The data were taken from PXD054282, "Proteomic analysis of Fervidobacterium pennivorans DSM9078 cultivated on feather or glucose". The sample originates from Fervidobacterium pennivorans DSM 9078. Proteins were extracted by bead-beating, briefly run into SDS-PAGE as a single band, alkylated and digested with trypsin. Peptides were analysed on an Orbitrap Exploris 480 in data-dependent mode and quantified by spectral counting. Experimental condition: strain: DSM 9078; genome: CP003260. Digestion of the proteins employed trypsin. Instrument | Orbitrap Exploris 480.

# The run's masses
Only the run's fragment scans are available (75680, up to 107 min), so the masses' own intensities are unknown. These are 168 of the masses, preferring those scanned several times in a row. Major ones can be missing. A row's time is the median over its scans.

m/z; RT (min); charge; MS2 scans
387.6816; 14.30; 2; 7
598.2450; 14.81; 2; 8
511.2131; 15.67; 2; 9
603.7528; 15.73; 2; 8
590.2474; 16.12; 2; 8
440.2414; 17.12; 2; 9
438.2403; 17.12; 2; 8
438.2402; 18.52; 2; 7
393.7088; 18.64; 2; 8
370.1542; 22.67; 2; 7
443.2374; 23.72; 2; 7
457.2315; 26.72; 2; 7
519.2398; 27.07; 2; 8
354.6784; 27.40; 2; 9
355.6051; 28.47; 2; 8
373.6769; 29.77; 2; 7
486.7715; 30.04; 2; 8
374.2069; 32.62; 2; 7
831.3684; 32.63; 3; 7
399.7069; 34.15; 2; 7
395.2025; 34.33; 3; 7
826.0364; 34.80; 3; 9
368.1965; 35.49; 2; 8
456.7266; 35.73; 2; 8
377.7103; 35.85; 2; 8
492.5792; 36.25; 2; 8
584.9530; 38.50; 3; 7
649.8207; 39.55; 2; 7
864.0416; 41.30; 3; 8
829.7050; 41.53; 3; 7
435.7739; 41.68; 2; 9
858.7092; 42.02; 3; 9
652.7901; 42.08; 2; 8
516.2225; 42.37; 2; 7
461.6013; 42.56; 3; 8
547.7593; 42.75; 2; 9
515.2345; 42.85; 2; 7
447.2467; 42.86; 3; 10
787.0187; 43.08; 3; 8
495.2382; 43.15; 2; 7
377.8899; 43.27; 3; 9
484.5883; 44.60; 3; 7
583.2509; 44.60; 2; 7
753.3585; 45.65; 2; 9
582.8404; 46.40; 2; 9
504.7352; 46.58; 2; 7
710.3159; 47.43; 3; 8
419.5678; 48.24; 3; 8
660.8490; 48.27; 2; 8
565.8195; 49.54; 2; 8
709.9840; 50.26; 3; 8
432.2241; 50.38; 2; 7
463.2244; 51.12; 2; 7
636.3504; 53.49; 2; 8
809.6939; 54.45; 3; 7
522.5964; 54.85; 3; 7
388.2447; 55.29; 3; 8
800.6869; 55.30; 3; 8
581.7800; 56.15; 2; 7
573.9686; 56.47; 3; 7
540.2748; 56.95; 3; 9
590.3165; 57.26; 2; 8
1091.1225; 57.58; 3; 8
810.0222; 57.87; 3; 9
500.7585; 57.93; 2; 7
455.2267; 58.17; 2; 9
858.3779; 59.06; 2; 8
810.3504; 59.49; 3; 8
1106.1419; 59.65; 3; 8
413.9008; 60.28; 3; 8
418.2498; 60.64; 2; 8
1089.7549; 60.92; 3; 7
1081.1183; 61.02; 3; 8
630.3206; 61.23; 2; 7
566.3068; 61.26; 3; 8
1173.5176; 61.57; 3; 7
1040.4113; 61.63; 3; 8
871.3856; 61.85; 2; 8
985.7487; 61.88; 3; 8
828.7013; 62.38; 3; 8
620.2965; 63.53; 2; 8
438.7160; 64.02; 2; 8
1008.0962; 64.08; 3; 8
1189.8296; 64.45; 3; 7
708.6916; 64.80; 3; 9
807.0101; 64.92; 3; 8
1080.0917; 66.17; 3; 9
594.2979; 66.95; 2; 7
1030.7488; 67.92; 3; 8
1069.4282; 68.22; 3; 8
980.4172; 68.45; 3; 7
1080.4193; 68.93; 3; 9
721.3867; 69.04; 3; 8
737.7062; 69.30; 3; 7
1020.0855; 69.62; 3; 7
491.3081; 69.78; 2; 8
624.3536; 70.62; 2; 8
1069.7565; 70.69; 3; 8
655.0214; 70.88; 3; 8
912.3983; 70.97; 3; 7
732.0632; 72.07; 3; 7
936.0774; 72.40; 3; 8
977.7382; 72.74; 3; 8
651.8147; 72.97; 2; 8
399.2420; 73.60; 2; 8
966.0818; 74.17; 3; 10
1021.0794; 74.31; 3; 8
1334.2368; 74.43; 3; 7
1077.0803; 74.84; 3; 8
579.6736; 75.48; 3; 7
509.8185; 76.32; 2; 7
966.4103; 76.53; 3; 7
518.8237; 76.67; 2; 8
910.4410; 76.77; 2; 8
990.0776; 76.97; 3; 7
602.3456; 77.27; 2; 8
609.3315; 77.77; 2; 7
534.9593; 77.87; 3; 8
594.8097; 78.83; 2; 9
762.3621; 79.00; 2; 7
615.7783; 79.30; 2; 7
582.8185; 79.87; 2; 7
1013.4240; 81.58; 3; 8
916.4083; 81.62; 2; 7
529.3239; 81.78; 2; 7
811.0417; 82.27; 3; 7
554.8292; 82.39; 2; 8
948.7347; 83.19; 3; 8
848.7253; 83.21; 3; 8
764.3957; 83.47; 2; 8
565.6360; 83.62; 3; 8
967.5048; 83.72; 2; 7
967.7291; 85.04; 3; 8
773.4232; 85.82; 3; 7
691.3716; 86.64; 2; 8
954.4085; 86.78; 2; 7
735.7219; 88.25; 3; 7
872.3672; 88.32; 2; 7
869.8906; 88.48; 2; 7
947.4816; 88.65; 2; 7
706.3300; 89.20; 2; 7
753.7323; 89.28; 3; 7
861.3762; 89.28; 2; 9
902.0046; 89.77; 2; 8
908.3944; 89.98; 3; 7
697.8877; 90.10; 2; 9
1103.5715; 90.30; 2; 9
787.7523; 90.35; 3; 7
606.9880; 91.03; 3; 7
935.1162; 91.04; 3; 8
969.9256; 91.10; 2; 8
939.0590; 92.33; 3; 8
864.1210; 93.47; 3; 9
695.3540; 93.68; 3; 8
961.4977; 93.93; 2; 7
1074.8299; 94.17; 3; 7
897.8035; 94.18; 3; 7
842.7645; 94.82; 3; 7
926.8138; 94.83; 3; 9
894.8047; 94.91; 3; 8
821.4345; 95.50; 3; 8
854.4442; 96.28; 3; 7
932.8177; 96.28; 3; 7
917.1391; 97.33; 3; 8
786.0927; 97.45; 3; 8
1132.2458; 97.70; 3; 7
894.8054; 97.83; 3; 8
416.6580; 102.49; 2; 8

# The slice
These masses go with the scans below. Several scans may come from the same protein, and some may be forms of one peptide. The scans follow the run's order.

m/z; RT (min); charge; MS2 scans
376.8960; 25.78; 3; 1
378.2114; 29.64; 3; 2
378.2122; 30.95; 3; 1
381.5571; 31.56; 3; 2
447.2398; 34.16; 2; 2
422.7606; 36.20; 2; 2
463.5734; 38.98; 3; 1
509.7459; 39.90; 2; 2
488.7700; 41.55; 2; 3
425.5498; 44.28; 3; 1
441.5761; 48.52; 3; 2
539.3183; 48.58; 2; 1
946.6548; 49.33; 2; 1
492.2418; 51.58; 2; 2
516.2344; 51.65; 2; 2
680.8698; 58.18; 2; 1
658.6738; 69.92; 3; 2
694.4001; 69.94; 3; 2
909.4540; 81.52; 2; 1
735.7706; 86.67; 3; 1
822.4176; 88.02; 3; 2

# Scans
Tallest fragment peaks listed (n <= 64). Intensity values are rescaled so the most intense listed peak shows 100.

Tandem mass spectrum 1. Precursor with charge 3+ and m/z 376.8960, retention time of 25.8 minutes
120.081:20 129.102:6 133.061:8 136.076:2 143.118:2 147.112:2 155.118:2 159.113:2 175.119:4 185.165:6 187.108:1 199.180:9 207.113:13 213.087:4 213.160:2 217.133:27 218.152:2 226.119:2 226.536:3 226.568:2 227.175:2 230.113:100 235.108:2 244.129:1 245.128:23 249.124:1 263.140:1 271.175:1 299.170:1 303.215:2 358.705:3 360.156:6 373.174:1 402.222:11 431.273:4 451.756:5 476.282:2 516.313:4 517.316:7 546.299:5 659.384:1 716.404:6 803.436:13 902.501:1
Peptide call: IIVSGIDKQR
Reliability: 99%
Other contenders: none found
Fragment ions: 175.12 -> y1+ | 199.18 -> a2+ | 227.18 -> b2+ | 358.71 -> y6++ | 402.22 -> y7++ | 431.27 -> y3+ | 451.76 -> y8++ | 546.30 -> y4+ | 659.38 -> y5+ | 716.40 -> y6+ | 803.44 -> y7+ | 902.50 -> y8+

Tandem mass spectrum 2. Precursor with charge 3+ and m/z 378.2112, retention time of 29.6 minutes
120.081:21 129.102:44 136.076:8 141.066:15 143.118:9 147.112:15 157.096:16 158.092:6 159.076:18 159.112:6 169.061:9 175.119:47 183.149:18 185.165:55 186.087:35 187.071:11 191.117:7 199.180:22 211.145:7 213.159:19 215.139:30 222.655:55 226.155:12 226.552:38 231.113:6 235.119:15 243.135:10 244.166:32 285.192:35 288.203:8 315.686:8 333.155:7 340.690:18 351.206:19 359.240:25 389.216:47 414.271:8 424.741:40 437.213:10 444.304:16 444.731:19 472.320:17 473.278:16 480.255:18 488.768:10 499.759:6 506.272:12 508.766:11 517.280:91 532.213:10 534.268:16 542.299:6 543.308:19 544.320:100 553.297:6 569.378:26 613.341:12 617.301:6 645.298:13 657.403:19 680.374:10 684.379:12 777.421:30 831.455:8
Peptide call: VGQFAADIRR
Reliability: 99%
Other contenders: none found
Fragment ions: 120.08 -> F immonium | 129.10 -> a2+ | 157.10 -> b2+ | 158.09 -> y1-NH3+ | 175.12 -> y1+ | 222.66 -> y3++ | 315.69 -> y5++ | 333.16 -> int GQF | 351.21 -> y6++ | 424.74 -> y7++ | 444.30 -> y3+ | 480.26 -> y8-NH3++ | 488.77 -> y8++ | 508.77 -> y9-NH3++ | 517.28 -> y9++ | 542.30 -> y4-NH3+ | 613.34 -> y5-NH3+ | 684.38 -> y6-NH3+ | 831.46 -> y7-NH3+

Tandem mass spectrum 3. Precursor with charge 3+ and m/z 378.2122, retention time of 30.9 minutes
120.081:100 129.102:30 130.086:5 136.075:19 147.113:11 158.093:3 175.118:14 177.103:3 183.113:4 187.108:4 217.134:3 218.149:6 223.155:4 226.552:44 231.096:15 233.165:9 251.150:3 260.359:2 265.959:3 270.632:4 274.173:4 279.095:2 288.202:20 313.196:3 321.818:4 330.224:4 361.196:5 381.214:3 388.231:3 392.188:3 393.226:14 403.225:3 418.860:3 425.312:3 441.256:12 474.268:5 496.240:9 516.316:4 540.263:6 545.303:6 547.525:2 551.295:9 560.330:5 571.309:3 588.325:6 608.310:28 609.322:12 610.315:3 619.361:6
Peptide call: RVGQFAADIR
Reliability: 99%
Other contenders: none found
Fragment ions: 120.08 -> b2-NH3++ | 158.09 -> y1-NH3+ | 175.12 -> y1+ | 288.20 -> y2+ | 313.20 -> b3+ | 403.23 -> y3+ | 441.26 -> b4+ | 474.27 -> y4+ | 545.30 -> y5+ | 560.33 -> a5+ | 588.33 -> b5+

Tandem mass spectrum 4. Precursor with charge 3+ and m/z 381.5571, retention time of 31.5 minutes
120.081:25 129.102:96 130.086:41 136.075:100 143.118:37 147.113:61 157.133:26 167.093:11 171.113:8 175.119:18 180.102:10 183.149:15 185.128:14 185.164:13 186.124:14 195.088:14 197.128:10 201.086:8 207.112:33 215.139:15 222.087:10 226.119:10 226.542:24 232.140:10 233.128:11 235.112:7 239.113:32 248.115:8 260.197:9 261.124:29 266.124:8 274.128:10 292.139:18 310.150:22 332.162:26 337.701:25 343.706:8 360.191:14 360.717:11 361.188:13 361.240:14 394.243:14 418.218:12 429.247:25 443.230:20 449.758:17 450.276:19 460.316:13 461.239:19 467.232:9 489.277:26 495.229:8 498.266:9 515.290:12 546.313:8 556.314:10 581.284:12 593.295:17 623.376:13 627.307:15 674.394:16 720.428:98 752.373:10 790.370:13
Peptide call: LATHPYVTIK
Reliability: 99%
Other contenders: none found
Fragment ions: 129.10 -> y1-H2O+ | 130.09 -> y1-NH3+ | 136.08 -> Y immonium | 147.11 -> y1+ | 157.13 -> a2+ | 185.13 -> b2+ | 260.20 -> y2+ | 292.14 -> int ATH-H2O | 310.15 -> int ATH | 360.19 -> int PYV | 360.72 -> y6++ | 361.24 -> y3+ | 429.25 -> y7++ | 460.32 -> y4+ | 461.24 -> int PYVT | 515.29 -> y9++ | 623.38 -> y5+ | 720.43 -> y6+

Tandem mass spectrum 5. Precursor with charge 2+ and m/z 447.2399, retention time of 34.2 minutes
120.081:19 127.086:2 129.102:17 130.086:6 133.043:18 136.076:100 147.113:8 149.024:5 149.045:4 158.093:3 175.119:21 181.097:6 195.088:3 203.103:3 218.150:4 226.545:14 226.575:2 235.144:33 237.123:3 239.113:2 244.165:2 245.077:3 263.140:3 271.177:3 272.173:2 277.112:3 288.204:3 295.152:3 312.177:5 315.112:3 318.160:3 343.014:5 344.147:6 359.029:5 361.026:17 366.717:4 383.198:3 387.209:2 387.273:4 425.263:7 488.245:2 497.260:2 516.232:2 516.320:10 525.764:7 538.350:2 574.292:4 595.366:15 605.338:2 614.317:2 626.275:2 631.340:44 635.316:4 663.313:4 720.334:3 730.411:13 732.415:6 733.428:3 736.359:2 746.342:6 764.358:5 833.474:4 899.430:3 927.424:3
Peptide call: YVDEVIR
Reliability: 99%
Other contenders: none found
Fragment ions: 136.08 -> Y immonium | 158.09 -> y1-NH3+ | 175.12 -> y1+ | 235.14 -> a2+ | 245.08 -> int DE | 263.14 -> b2+ | 271.18 -> y2-NH3+ | 288.20 -> y2+ | 344.15 -> int VDE | 387.27 -> y3+ | 516.32 -> y4+ | 614.32 -> y5-NH3+ | 631.34 -> y5+ | 730.41 -> y6+

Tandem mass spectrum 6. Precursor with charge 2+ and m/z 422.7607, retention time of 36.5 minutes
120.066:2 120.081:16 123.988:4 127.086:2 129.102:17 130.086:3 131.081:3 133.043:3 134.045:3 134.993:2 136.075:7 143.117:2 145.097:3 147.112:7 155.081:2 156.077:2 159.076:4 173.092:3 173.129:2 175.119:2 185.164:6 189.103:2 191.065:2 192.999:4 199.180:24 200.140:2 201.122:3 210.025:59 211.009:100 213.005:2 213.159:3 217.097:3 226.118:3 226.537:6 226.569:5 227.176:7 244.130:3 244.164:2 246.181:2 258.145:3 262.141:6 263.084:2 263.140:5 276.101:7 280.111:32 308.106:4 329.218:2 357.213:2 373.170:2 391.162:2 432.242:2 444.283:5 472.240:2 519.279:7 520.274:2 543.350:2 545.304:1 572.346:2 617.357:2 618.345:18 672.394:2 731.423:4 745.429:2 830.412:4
Against scan 1, the neutral mass is about 284.16 Da lighter. Recurring here: scan 1's b2+. Shifted by that mass: that scan's y3+ to 147.11 (y1+ here), y4+ to 262.14 (y2+ here), y6+ to 432.24 (y4+ here), y7+ to 519.28 (y5+ here), y8+ to 618.35 (y6+ here).
Peptide call: IIVSGIDK
Reliability: 99%
Other contenders: none found
Fragment ions: 129.10 -> y1-H2O+ | 130.09 -> y1-NH3+ | 147.11 -> y1+ | 199.18 -> a2+ | 227.18 -> b2+ | 244.13 -> y2-H2O+ | 262.14 -> y2+ | 357.21 -> y3-H2O+ | 432.24 -> y4+ | 519.28 -> y5+ | 618.35 -> y6+ | 731.42 -> y7+

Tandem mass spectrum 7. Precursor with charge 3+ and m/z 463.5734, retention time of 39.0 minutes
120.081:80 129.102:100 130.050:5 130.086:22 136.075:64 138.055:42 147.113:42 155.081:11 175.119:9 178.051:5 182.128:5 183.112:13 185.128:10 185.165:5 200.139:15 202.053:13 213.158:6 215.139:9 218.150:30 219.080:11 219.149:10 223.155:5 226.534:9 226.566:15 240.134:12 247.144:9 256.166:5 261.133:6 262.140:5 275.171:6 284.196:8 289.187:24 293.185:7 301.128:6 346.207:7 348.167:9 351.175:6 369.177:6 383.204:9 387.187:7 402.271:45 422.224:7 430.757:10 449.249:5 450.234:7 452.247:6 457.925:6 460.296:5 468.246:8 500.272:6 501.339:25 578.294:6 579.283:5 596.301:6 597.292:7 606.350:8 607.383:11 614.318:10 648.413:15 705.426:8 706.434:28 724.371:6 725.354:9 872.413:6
Peptide call: LEKEIETYHNL
Reliability: 35%
Other contenders: VDELTERAEQAK (prob. 15%)
Fragment ions (best match): 136.08 -> Y immonium | 215.14 -> a2+ | 383.20 -> y3+ | 422.22 -> b7++ | 500.27 -> b4+ | 872.41 -> y7-NH3+

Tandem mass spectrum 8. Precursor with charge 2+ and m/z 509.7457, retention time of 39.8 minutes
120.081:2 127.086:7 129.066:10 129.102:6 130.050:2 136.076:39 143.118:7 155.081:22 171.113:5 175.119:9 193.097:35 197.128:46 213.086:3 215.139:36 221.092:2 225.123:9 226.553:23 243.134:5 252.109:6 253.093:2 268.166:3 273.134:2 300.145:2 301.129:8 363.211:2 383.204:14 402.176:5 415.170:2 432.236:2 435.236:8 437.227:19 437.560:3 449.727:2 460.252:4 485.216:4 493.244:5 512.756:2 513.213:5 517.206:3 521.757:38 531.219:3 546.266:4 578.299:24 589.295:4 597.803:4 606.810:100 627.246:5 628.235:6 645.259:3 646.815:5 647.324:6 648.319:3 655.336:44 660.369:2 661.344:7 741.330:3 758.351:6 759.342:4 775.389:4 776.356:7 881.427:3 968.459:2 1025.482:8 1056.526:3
Peptide call: EIETYHNL
Reliability: 70%
Other contenders: none found
Fragment ions: 136.08 -> Y immonium | 215.14 -> a2+ | 225.12 -> b2-H2O+ | 243.13 -> b2+ | 383.20 -> y3+ | 546.27 -> y4+ | 647.32 -> y5+ | 758.35 -> y6-H2O+ | 759.34 -> y6-NH3+ | 776.36 -> y6+

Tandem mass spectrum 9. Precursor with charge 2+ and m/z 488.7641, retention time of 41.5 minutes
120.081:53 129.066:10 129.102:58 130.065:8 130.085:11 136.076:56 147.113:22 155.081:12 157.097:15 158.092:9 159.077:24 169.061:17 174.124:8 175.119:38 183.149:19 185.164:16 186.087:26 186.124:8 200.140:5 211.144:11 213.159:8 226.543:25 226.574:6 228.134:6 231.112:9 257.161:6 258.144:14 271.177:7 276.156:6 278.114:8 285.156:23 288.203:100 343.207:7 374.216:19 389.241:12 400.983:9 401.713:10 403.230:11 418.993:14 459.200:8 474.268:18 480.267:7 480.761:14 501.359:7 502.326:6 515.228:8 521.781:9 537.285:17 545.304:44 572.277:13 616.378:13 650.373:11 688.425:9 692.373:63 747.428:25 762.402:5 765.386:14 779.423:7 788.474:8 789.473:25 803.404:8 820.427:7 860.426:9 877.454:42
Compared with scan 2, this peptide measures about 156.10 Da lighter. Shared peaks include that scan's b2+ and y1+. Shifted by that mass: that scan's y3+ to 288.20 (y2+ here).
Peptide call: VGQFAADIR
Reliability: 99%
Other contenders: none found
Fragment ions: 120.08 -> F immonium | 129.10 -> a2+ | 157.10 -> b2+ | 158.09 -> y1-NH3+ | 175.12 -> y1+ | 186.09 -> int GQ | 257.16 -> a3+ | 271.18 -> y2-NH3+ | 285.16 -> b3+ | 288.20 -> y2+ | 401.71 -> y7-H2O++ | 403.23 -> y3+ | 474.27 -> y4+ | 545.30 -> y5+ | 692.37 -> y6+ | 803.40 -> y7-NH3+ | 820.43 -> y7+ | 860.43 -> y8-NH3+ | 877.45 -> y8+

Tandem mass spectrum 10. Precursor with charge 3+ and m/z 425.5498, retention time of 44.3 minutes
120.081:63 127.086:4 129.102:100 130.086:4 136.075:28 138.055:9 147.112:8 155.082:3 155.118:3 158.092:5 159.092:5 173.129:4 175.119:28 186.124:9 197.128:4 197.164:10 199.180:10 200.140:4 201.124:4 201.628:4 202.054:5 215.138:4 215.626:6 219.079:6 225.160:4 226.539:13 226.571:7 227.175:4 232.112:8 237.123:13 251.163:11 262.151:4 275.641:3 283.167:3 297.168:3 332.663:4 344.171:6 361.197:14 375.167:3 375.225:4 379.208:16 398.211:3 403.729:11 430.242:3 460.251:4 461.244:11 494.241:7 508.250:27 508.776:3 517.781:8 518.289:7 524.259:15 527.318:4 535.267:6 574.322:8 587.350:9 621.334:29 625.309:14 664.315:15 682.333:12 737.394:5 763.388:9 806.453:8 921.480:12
Peptide call: FKAM(+15.99)VGTYWR
Reliability: 99%
Other contenders: none found
Fragment ions: 120.08 -> F immonium | 136.08 -> Y immonium | 158.09 -> y1-NH3+ | 159.09 -> W immonium | 175.12 -> y1+ | 332.66 -> y5-H2O++ | 344.17 -> y2-NH3+ | 361.20 -> y2+ | 375.17 -> int AM(+15.99)VG | 430.24 -> b4-CH4SO+ | 494.24 -> b4+ | 524.26 -> y3+ | 625.31 -> y4+ | 664.32 -> y5-H2O+ | 682.33 -> y5+ | 763.39 -> y6-H2O+
Likely interfering peptide: KLLDGKLEGFR, charge 3, m/z 425.92; its peaks: 379.21 -> y3+ | 508.25 -> y4+ | 527.32 -> b5+ | 621.33 -> y5+ | 806.45 -> y7+ | 921.48 -> y8+

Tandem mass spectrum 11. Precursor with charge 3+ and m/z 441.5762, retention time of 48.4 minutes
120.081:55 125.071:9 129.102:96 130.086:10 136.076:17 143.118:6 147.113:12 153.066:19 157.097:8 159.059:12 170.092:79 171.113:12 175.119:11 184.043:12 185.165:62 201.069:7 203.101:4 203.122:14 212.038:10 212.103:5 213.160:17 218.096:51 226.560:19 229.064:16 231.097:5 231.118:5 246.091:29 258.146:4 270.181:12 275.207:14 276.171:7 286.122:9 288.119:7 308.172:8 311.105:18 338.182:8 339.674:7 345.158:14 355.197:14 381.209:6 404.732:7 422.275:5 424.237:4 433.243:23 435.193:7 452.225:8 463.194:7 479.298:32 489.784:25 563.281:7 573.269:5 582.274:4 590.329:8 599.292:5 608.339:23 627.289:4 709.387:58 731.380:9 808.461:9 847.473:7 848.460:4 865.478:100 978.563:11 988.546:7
Peptide call: NMVIGVTEGFKK
Reliability: 99%
Other contenders: none found
Fragment ions: 120.08 -> F immonium | 129.10 -> y1-H2O+ | 130.09 -> y1-NH3+ | 143.12 -> int IG-CO | 147.11 -> y1+ | 157.10 -> int GV | 171.11 -> int IG | 185.17 -> int VI-CO | 203.10 -> int TE-CO | 203.12 -> int MV-CO | 213.16 -> int VI | 218.10 -> a2+ | 229.06 -> b2-NH3+ | 231.10 -> int TE | 231.12 -> int MV | 246.09 -> b2+ | 258.15 -> int GVT | 270.18 -> int VIG | 275.21 -> y2+ | 276.17 -> int FK | 288.12 -> int TEG | 345.16 -> b3+ | 355.20 -> y6++ | 404.73 -> y7++ | 422.28 -> y3+ | 424.24 -> y8-H2O++ | 433.24 -> y8++ | 479.30 -> y4+ | 489.78 -> y9++ | 590.33 -> y5-H2O+ | 608.34 -> y5+ | 709.39 -> y6+ | 808.46 -> y7+ | 847.47 -> y8-H2O+ | 848.46 -> y8-NH3+ | 865.48 -> y8+ | 978.56 -> y9+

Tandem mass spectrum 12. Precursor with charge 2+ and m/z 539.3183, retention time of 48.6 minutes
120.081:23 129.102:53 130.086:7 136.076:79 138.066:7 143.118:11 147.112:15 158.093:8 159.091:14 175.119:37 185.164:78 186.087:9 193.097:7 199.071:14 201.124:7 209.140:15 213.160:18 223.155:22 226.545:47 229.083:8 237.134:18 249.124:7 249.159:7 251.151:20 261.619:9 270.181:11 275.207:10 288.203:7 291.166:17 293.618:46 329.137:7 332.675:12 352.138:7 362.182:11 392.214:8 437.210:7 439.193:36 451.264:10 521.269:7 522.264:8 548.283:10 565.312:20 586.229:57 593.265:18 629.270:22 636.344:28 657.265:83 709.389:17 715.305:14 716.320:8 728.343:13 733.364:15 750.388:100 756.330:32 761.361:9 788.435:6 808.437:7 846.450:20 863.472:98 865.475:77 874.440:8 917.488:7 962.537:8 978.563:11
Against scan 11, the neutral mass is about 245.08 Da lighter. Shared peaks include scan 11's y1+, y2+, y6+, y8+ and y9+.
Peptide call: VIGVTEGFKK
Reliability: 85%
Other contenders: none found
Fragment ions: 120.08 -> F immonium | 129.10 -> y1-H2O+ | 130.09 -> y1-NH3+ | 147.11 -> y1+ | 185.16 -> a2+ | 213.16 -> b2+ | 270.18 -> b3+ | 275.21 -> y2+ | 709.39 -> y6+ | 865.48 -> y8+ | 978.56 -> y9+

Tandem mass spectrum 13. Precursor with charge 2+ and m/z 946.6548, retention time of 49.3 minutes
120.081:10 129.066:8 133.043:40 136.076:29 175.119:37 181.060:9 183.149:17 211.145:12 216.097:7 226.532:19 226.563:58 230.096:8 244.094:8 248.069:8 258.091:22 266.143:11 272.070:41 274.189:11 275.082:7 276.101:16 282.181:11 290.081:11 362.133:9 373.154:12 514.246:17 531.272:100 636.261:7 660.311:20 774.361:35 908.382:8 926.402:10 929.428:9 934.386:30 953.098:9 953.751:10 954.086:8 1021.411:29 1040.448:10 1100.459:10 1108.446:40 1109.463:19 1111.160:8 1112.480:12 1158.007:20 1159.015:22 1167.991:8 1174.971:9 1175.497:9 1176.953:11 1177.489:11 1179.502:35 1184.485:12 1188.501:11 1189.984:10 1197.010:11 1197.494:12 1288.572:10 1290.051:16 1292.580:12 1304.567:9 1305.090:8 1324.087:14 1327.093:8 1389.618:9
Peptide call: unidentified

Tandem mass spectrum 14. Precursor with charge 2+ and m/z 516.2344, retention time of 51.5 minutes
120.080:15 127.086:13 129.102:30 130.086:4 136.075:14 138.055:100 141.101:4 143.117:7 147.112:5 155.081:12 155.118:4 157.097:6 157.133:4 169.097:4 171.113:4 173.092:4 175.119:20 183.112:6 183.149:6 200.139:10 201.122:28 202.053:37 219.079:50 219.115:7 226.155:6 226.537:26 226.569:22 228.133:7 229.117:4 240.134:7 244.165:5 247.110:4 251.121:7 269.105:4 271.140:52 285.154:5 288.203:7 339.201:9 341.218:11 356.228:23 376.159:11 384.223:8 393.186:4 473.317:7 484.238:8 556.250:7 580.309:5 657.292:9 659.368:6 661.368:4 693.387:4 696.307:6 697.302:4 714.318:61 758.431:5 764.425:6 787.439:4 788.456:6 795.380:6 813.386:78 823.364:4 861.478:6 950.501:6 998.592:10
Peptide call: AM(+15.99)VGTYW(+31.99)R
Reliability: 90%
Other contenders: none found
Fragment ions: 136.08 -> Y immonium | 155.08 -> b2-CH4SO+ | 175.12 -> y1+ | 219.08 -> b2+ | 376.16 -> y2-NH3+ | 393.19 -> y2+ | 556.25 -> y3+ | 657.29 -> y4+ | 696.31 -> y5-H2O+ | 714.32 -> y5+ | 795.38 -> y6-H2O+ | 813.39 -> y6+

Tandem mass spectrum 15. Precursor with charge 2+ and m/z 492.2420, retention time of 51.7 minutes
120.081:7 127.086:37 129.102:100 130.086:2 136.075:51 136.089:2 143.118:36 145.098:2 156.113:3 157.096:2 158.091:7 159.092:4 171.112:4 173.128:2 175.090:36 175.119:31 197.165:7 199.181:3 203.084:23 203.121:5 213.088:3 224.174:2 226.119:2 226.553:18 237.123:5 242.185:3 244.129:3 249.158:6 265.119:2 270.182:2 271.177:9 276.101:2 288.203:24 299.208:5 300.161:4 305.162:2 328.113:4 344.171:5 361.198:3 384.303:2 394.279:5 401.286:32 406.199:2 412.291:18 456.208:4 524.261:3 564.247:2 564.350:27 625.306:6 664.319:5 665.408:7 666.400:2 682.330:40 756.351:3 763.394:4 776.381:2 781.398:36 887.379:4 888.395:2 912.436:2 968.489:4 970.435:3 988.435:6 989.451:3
Against scan 10, this peptide measures about 291.16 Da lighter. The peaks in common include that scan's y1+, y2+, y3+, y4+ and y5+. Shifted by that mass: scan 10's b4+ to 203.08 (b2+ here).
Peptide call: AMVGTYWR
Reliability: 99%
Other contenders: none found
Fragment ions: 136.08 -> Y immonium | 158.09 -> y1-NH3+ | 159.09 -> W immonium | 175.09 -> a2+ | 175.12 -> y1+ | 203.08 -> b2+ | 344.17 -> y2-NH3+ | 361.20 -> y2+ | 524.26 -> y3+ | 625.31 -> y4+ | 664.32 -> y5-H2O+ | 682.33 -> y5+ | 763.39 -> y6-H2O+ | 781.40 -> y6+ | 912.44 -> y7+

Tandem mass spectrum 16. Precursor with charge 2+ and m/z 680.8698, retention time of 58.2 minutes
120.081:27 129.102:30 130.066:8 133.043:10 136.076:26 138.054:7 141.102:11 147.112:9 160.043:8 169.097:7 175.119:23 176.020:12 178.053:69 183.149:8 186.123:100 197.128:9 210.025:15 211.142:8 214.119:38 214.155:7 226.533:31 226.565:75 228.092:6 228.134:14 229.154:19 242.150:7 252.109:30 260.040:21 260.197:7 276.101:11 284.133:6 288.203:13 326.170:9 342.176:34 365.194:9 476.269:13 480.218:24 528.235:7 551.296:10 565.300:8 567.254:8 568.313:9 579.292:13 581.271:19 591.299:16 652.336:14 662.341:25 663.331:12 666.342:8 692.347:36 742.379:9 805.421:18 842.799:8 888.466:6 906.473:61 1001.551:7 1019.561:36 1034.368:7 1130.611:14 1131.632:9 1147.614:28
Peptide call: NVQLTITDSEIK
Reliability: 99%
Other contenders: none found
Fragment ions: 129.10 -> y1-H2O+ | 147.11 -> y1+ | 186.12 -> a2+ | 214.12 -> b2+ | 260.20 -> y2+ | 342.18 -> b3+ | 476.27 -> y4+ | 565.30 -> y10-H2O++ | 591.30 -> y5+ | 692.35 -> y6+ | 805.42 -> y7+ | 888.47 -> y8-H2O+ | 906.47 -> y8+ | 1001.55 -> y9-H2O+ | 1019.56 -> y9+ | 1130.61 -> y10-NH3+ | 1147.61 -> y10+

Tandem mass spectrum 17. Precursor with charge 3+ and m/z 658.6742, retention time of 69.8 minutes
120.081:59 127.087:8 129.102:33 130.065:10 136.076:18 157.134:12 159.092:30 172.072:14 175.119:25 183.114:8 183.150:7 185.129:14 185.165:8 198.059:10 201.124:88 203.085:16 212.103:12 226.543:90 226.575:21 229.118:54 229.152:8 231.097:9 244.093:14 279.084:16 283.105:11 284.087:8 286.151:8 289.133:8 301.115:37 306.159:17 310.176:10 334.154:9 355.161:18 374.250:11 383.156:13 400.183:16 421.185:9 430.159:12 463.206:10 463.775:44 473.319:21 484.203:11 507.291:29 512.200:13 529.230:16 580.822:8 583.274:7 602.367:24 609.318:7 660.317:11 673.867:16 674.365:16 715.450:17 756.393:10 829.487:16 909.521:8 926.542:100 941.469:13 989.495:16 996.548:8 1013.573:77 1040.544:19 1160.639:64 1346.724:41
Peptide call: VEGNEVWFSPNLEVAKR
Reliability: 99%
Other contenders: none found
Fragment ions: 120.08 -> F immonium | 159.09 -> W immonium | 172.07 -> int GN | 175.12 -> y1+ | 201.12 -> a2+ | 212.10 -> int PN | 229.12 -> b2+ | 244.09 -> int NE | 283.11 -> int EGN-H2O | 301.12 -> int EGN | 306.16 -> int WF-CO | 334.15 -> int WF | 374.25 -> y3+ | 383.16 -> b4-NH3+ | 400.18 -> b4+ | 421.19 -> int WFS | 430.16 -> int EGNE | 463.78 -> y8++ | 473.32 -> y4+ | 507.29 -> y9++ | 512.20 -> b5-NH3+ | 529.23 -> b5+ | 580.82 -> y10++ | 602.37 -> y5+ | 673.87 -> y11++ | 674.37 -> y11++ 13C | 715.45 -> y6+ | 829.49 -> y7+ | 909.52 -> y8-NH3+ | 926.54 -> y8+ | 996.55 -> y9-NH3+ | 1013.57 -> y9+ | 1160.64 -> y10+ | 1346.72 -> y11+

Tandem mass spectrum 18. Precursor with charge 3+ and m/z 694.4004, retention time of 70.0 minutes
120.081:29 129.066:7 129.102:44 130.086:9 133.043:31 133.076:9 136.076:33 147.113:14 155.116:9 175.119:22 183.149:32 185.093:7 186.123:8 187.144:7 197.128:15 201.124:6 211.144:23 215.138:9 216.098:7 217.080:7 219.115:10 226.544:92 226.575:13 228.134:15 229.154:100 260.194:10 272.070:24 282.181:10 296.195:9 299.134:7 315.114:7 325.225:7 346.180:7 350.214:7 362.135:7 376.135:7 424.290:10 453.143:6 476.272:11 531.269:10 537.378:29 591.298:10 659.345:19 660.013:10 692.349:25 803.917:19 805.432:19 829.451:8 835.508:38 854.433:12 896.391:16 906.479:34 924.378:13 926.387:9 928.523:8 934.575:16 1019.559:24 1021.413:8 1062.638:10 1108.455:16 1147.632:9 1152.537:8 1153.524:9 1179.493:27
Against scan 16, this peptide measures about 720.45 Da heavier. The peaks in common include that scan's y2+, y4+, y5+, y6+, y7+, y8+, y9+ and y10+. Moved by the same mass: scan 16's b2+ to 934.58 (b9+ here), b3+ to 1062.64 (b10+ here).
Peptide call: KPVVLPSNVQLTITDSEIK
Reliability: 99%
Other contenders: none found
Fragment ions: 129.10 -> y1-H2O+ | 130.09 -> y1-NH3+ | 147.11 -> y1+ | 260.19 -> y2+ | 296.20 -> int PVV | 299.13 -> int PSN | 325.23 -> b3+ | 424.29 -> b4+ | 476.27 -> y4+ | 537.38 -> b5+ | 591.30 -> y5+ | 692.35 -> y6+ | 805.43 -> y7+ | 829.45 -> y15++ | 835.51 -> b8+ | 906.48 -> y8+ | 928.52 -> y17++ | 934.58 -> b9+ | 1019.56 -> y9+ | 1062.64 -> b10+ | 1147.63 -> y10+

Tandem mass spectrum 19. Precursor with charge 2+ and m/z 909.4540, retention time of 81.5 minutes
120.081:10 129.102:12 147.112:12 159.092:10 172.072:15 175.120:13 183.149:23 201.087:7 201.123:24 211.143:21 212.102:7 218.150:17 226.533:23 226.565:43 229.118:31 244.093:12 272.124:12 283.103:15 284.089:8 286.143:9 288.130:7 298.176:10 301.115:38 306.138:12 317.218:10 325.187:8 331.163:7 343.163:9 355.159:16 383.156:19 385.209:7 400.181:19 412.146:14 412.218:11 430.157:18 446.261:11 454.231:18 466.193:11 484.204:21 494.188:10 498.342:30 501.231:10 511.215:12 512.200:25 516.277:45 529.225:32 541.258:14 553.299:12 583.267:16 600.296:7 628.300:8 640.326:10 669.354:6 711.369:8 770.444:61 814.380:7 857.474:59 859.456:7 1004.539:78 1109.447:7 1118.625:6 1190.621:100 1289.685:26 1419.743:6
Relative to scan 17, the neutral mass is about 156.11 Da lighter. Recurring here: scan 17's b2+, b4+ and b5+. Shifted by that mass: scan 17's y4+ to 317.22 (y3+ here), y5+ to 446.26 (y4+ here), y8+ to 770.44 (y7+ here), y9+ to 857.47 (y8+ here), y10+ to 1004.54 (y9+ here).
Peptide call: VEGNEVWFSPNLEVAK
Reliability: 99%
Other contenders: none found
Fragment ions: 120.08 -> F immonium | 129.10 -> y1-H2O+ | 147.11 -> y1+ | 159.09 -> W immonium | 172.07 -> int GN | 201.12 -> a2+ | 212.10 -> int PN | 218.15 -> y2+ | 229.12 -> b2+ | 244.09 -> int NE | 283.10 -> int EGN-H2O | 286.14 -> b3+ | 301.12 -> int EGN | 317.22 -> y3+ | 325.19 -> int PNL | 343.16 -> int NEV | 383.16 -> b4-NH3+ | 400.18 -> b4+ | 412.22 -> int SPNL | 430.16 -> int EGNE | 446.26 -> y4+ | 454.23 -> int PNLE | 501.23 -> a5+ | 511.22 -> b5-H2O+ | 512.20 -> b5-NH3+ | 529.23 -> b5+ | 553.30 -> int PNLEV | 600.30 -> a6+ | 628.30 -> b6+ | 770.44 -> y7+ | 814.38 -> b7+ | 857.47 -> y8+ | 1004.54 -> y9+ | 1190.62 -> y10+ | 1289.69 -> y11+

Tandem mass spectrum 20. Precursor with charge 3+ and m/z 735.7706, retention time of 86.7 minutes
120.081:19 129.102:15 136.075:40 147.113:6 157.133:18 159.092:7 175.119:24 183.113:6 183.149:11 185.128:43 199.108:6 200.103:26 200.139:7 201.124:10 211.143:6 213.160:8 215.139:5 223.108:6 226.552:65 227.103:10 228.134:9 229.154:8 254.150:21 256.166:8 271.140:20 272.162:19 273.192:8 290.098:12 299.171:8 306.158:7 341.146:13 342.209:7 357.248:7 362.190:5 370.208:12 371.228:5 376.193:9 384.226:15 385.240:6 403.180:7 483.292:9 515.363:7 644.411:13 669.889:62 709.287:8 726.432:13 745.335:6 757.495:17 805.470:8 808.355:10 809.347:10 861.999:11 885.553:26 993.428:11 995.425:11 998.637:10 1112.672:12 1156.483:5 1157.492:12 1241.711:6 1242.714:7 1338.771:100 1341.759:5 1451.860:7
Peptide call: IAAQVLSALPENLQIEVIKR
Reliability: 99%
Other contenders: none found
Fragment ions: 157.13 -> a2+ | 175.12 -> y1+ | 183.11 -> int LS-H2O | 183.15 -> int LP-CO | 185.13 -> b2+ | 199.11 -> int PE-CO | 200.10 -> int AQ | 200.14 -> y3-NH3++ | 201.12 -> int LS | 211.14 -> int LP | 213.16 -> int VL | 227.10 -> int PE | 228.13 -> int QV | 254.15 -> int LSA-H2O | 256.17 -> b3+ | 271.14 -> int AAQ | 272.16 -> int LSA | 299.17 -> int AQV | 341.15 -> int PEN | 370.21 -> int AAQV | 371.23 -> int VLSA | 384.23 -> b4+ | 483.29 -> b5+ | 515.36 -> y4+ | 644.41 -> y5+ | 669.89 -> y11++ | 726.43 -> y12++ | 757.50 -> y6+ | 805.47 -> y14++ | 862.00 -> y15++ | 885.55 -> y7+ | 998.64 -> y8+ | 1112.67 -> y9+ | 1241.71 -> y10+ | 1242.71 -> y10+ 13C | 1338.77 -> y11+ | 1451.86 -> y12+
Likely interfering peptide: SSDIINDMAVYGQQMNEMR, charge 3, m/z 734.66; its peaks: 290.10 -> b3+ | 306.16 -> y2+ | 403.18 -> b4+ | 745.34 -> b7+ | 993.43 -> y8+ | 1156.48 -> y9+

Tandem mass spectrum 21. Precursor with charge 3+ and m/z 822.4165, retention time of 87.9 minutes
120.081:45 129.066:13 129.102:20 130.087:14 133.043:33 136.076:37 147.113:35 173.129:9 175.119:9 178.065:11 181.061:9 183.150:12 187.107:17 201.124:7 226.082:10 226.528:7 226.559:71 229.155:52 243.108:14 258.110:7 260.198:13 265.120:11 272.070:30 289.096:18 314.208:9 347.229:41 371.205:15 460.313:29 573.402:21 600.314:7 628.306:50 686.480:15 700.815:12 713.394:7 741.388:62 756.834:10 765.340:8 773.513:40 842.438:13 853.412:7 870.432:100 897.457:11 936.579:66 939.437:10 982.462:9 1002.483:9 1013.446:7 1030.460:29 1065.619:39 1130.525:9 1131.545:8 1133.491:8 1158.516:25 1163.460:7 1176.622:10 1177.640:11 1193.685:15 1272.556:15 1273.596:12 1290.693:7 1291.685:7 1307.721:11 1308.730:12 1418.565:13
Peptide call: DVRQEIEC(+57.02)QNQEYSLLLSIK
Reliability: 99%
Other contenders: none found
Fragment ions: 129.10 -> y1-H2O+ | 130.09 -> y1-NH3+ | 133.04 -> C(cam) immonium | 136.08 -> Y immonium | 147.11 -> y1+ | 173.13 -> int SL-CO | 187.11 -> a2+ | 201.12 -> int SL | 243.11 -> int QN | 258.11 -> int QE | 260.20 -> y2+ | 289.10 -> int C(+57.02)Q | 314.21 -> int SLL | 347.23 -> y3+ | 371.21 -> b3+ | 460.31 -> y4+ | 573.40 -> y5+ | 600.31 -> a5+ | 628.31 -> b5+ | 686.48 -> y6+ | 700.82 -> b11++ | 713.39 -> a6+ | 741.39 -> b6+ | 765.34 -> b12++ | 773.51 -> y7+ | 842.44 -> a7+ | 853.41 -> b7-NH3+ | 870.43 -> b7+ | 936.58 -> y8+ | 1013.45 -> b8-NH3+ | 1030.46 -> b8+ | 1065.62 -> y9+ | 1130.53 -> a9+ | 1158.52 -> b9+ | 1193.69 -> y10+ | 1272.56 -> b10+ | 1290.69 -> y11-NH3+ | 1291.69 -> y11-NH3+ 13C | 1307.72 -> y11+ | 1308.73 -> y11+ 13C

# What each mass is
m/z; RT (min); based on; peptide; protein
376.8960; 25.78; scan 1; IIVSGIDKQR; rplF
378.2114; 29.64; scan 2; VGQFAADIRR; rplF
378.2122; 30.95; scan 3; RVGQFAADIR; rplF
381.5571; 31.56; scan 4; LATHPYVTIK; rplF
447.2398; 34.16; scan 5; YVDEVIR; rplF
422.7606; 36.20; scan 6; IIVSGIDK; rplF
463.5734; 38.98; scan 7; LEKEIETYHNL (only a guess); KRT9 of Homo sapiens (or a close relative), a contaminant, if the peptide is right
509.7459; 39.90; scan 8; EIETYHNL (uncertain); KRT9 of Homo sapiens (or a close relative), a contaminant, if the peptide is right
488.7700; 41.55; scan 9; VGQFAADIR; rplF
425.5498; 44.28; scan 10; FKAM(+15.99)VGTYWR; rplF
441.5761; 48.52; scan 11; NMVIGVTEGFKK; rplF
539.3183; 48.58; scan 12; VIGVTEGFKK; rplF
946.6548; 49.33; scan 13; no label; -
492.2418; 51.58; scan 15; AMVGTYWR; rplF
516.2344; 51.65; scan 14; AM(+15.99)VGTYW(+31.99)R; rplF
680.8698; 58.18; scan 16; NVQLTITDSEIK; rplF
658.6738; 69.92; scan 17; VEGNEVWFSPNLEVAKR; rplF
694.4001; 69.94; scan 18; KPVVLPSNVQLTITDSEIK; rplF
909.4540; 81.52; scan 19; VEGNEVWFSPNLEVAK; rplF
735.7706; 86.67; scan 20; IAAQVLSALPENLQIEVIKR; Flagellar motor switch protein FliG (H9UCB1)
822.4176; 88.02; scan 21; DVRQEIEC(+57.02)QNQEYSLLLSIK; KRT9 of Homo sapiens (or a close relative), a contaminant

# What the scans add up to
- Scans 1, 2, 3, 4, 5, 6, 9, 10, 11, 12, 14, 15, 16, 17, 18 and 19: 15 peptides of Large ribosomal subunit protein uL6 (rplF, H9UD82). These scans cover residues 7-25, 35-61, 68-77, 81-92, 138-157 and 171-177 of its 184 residues.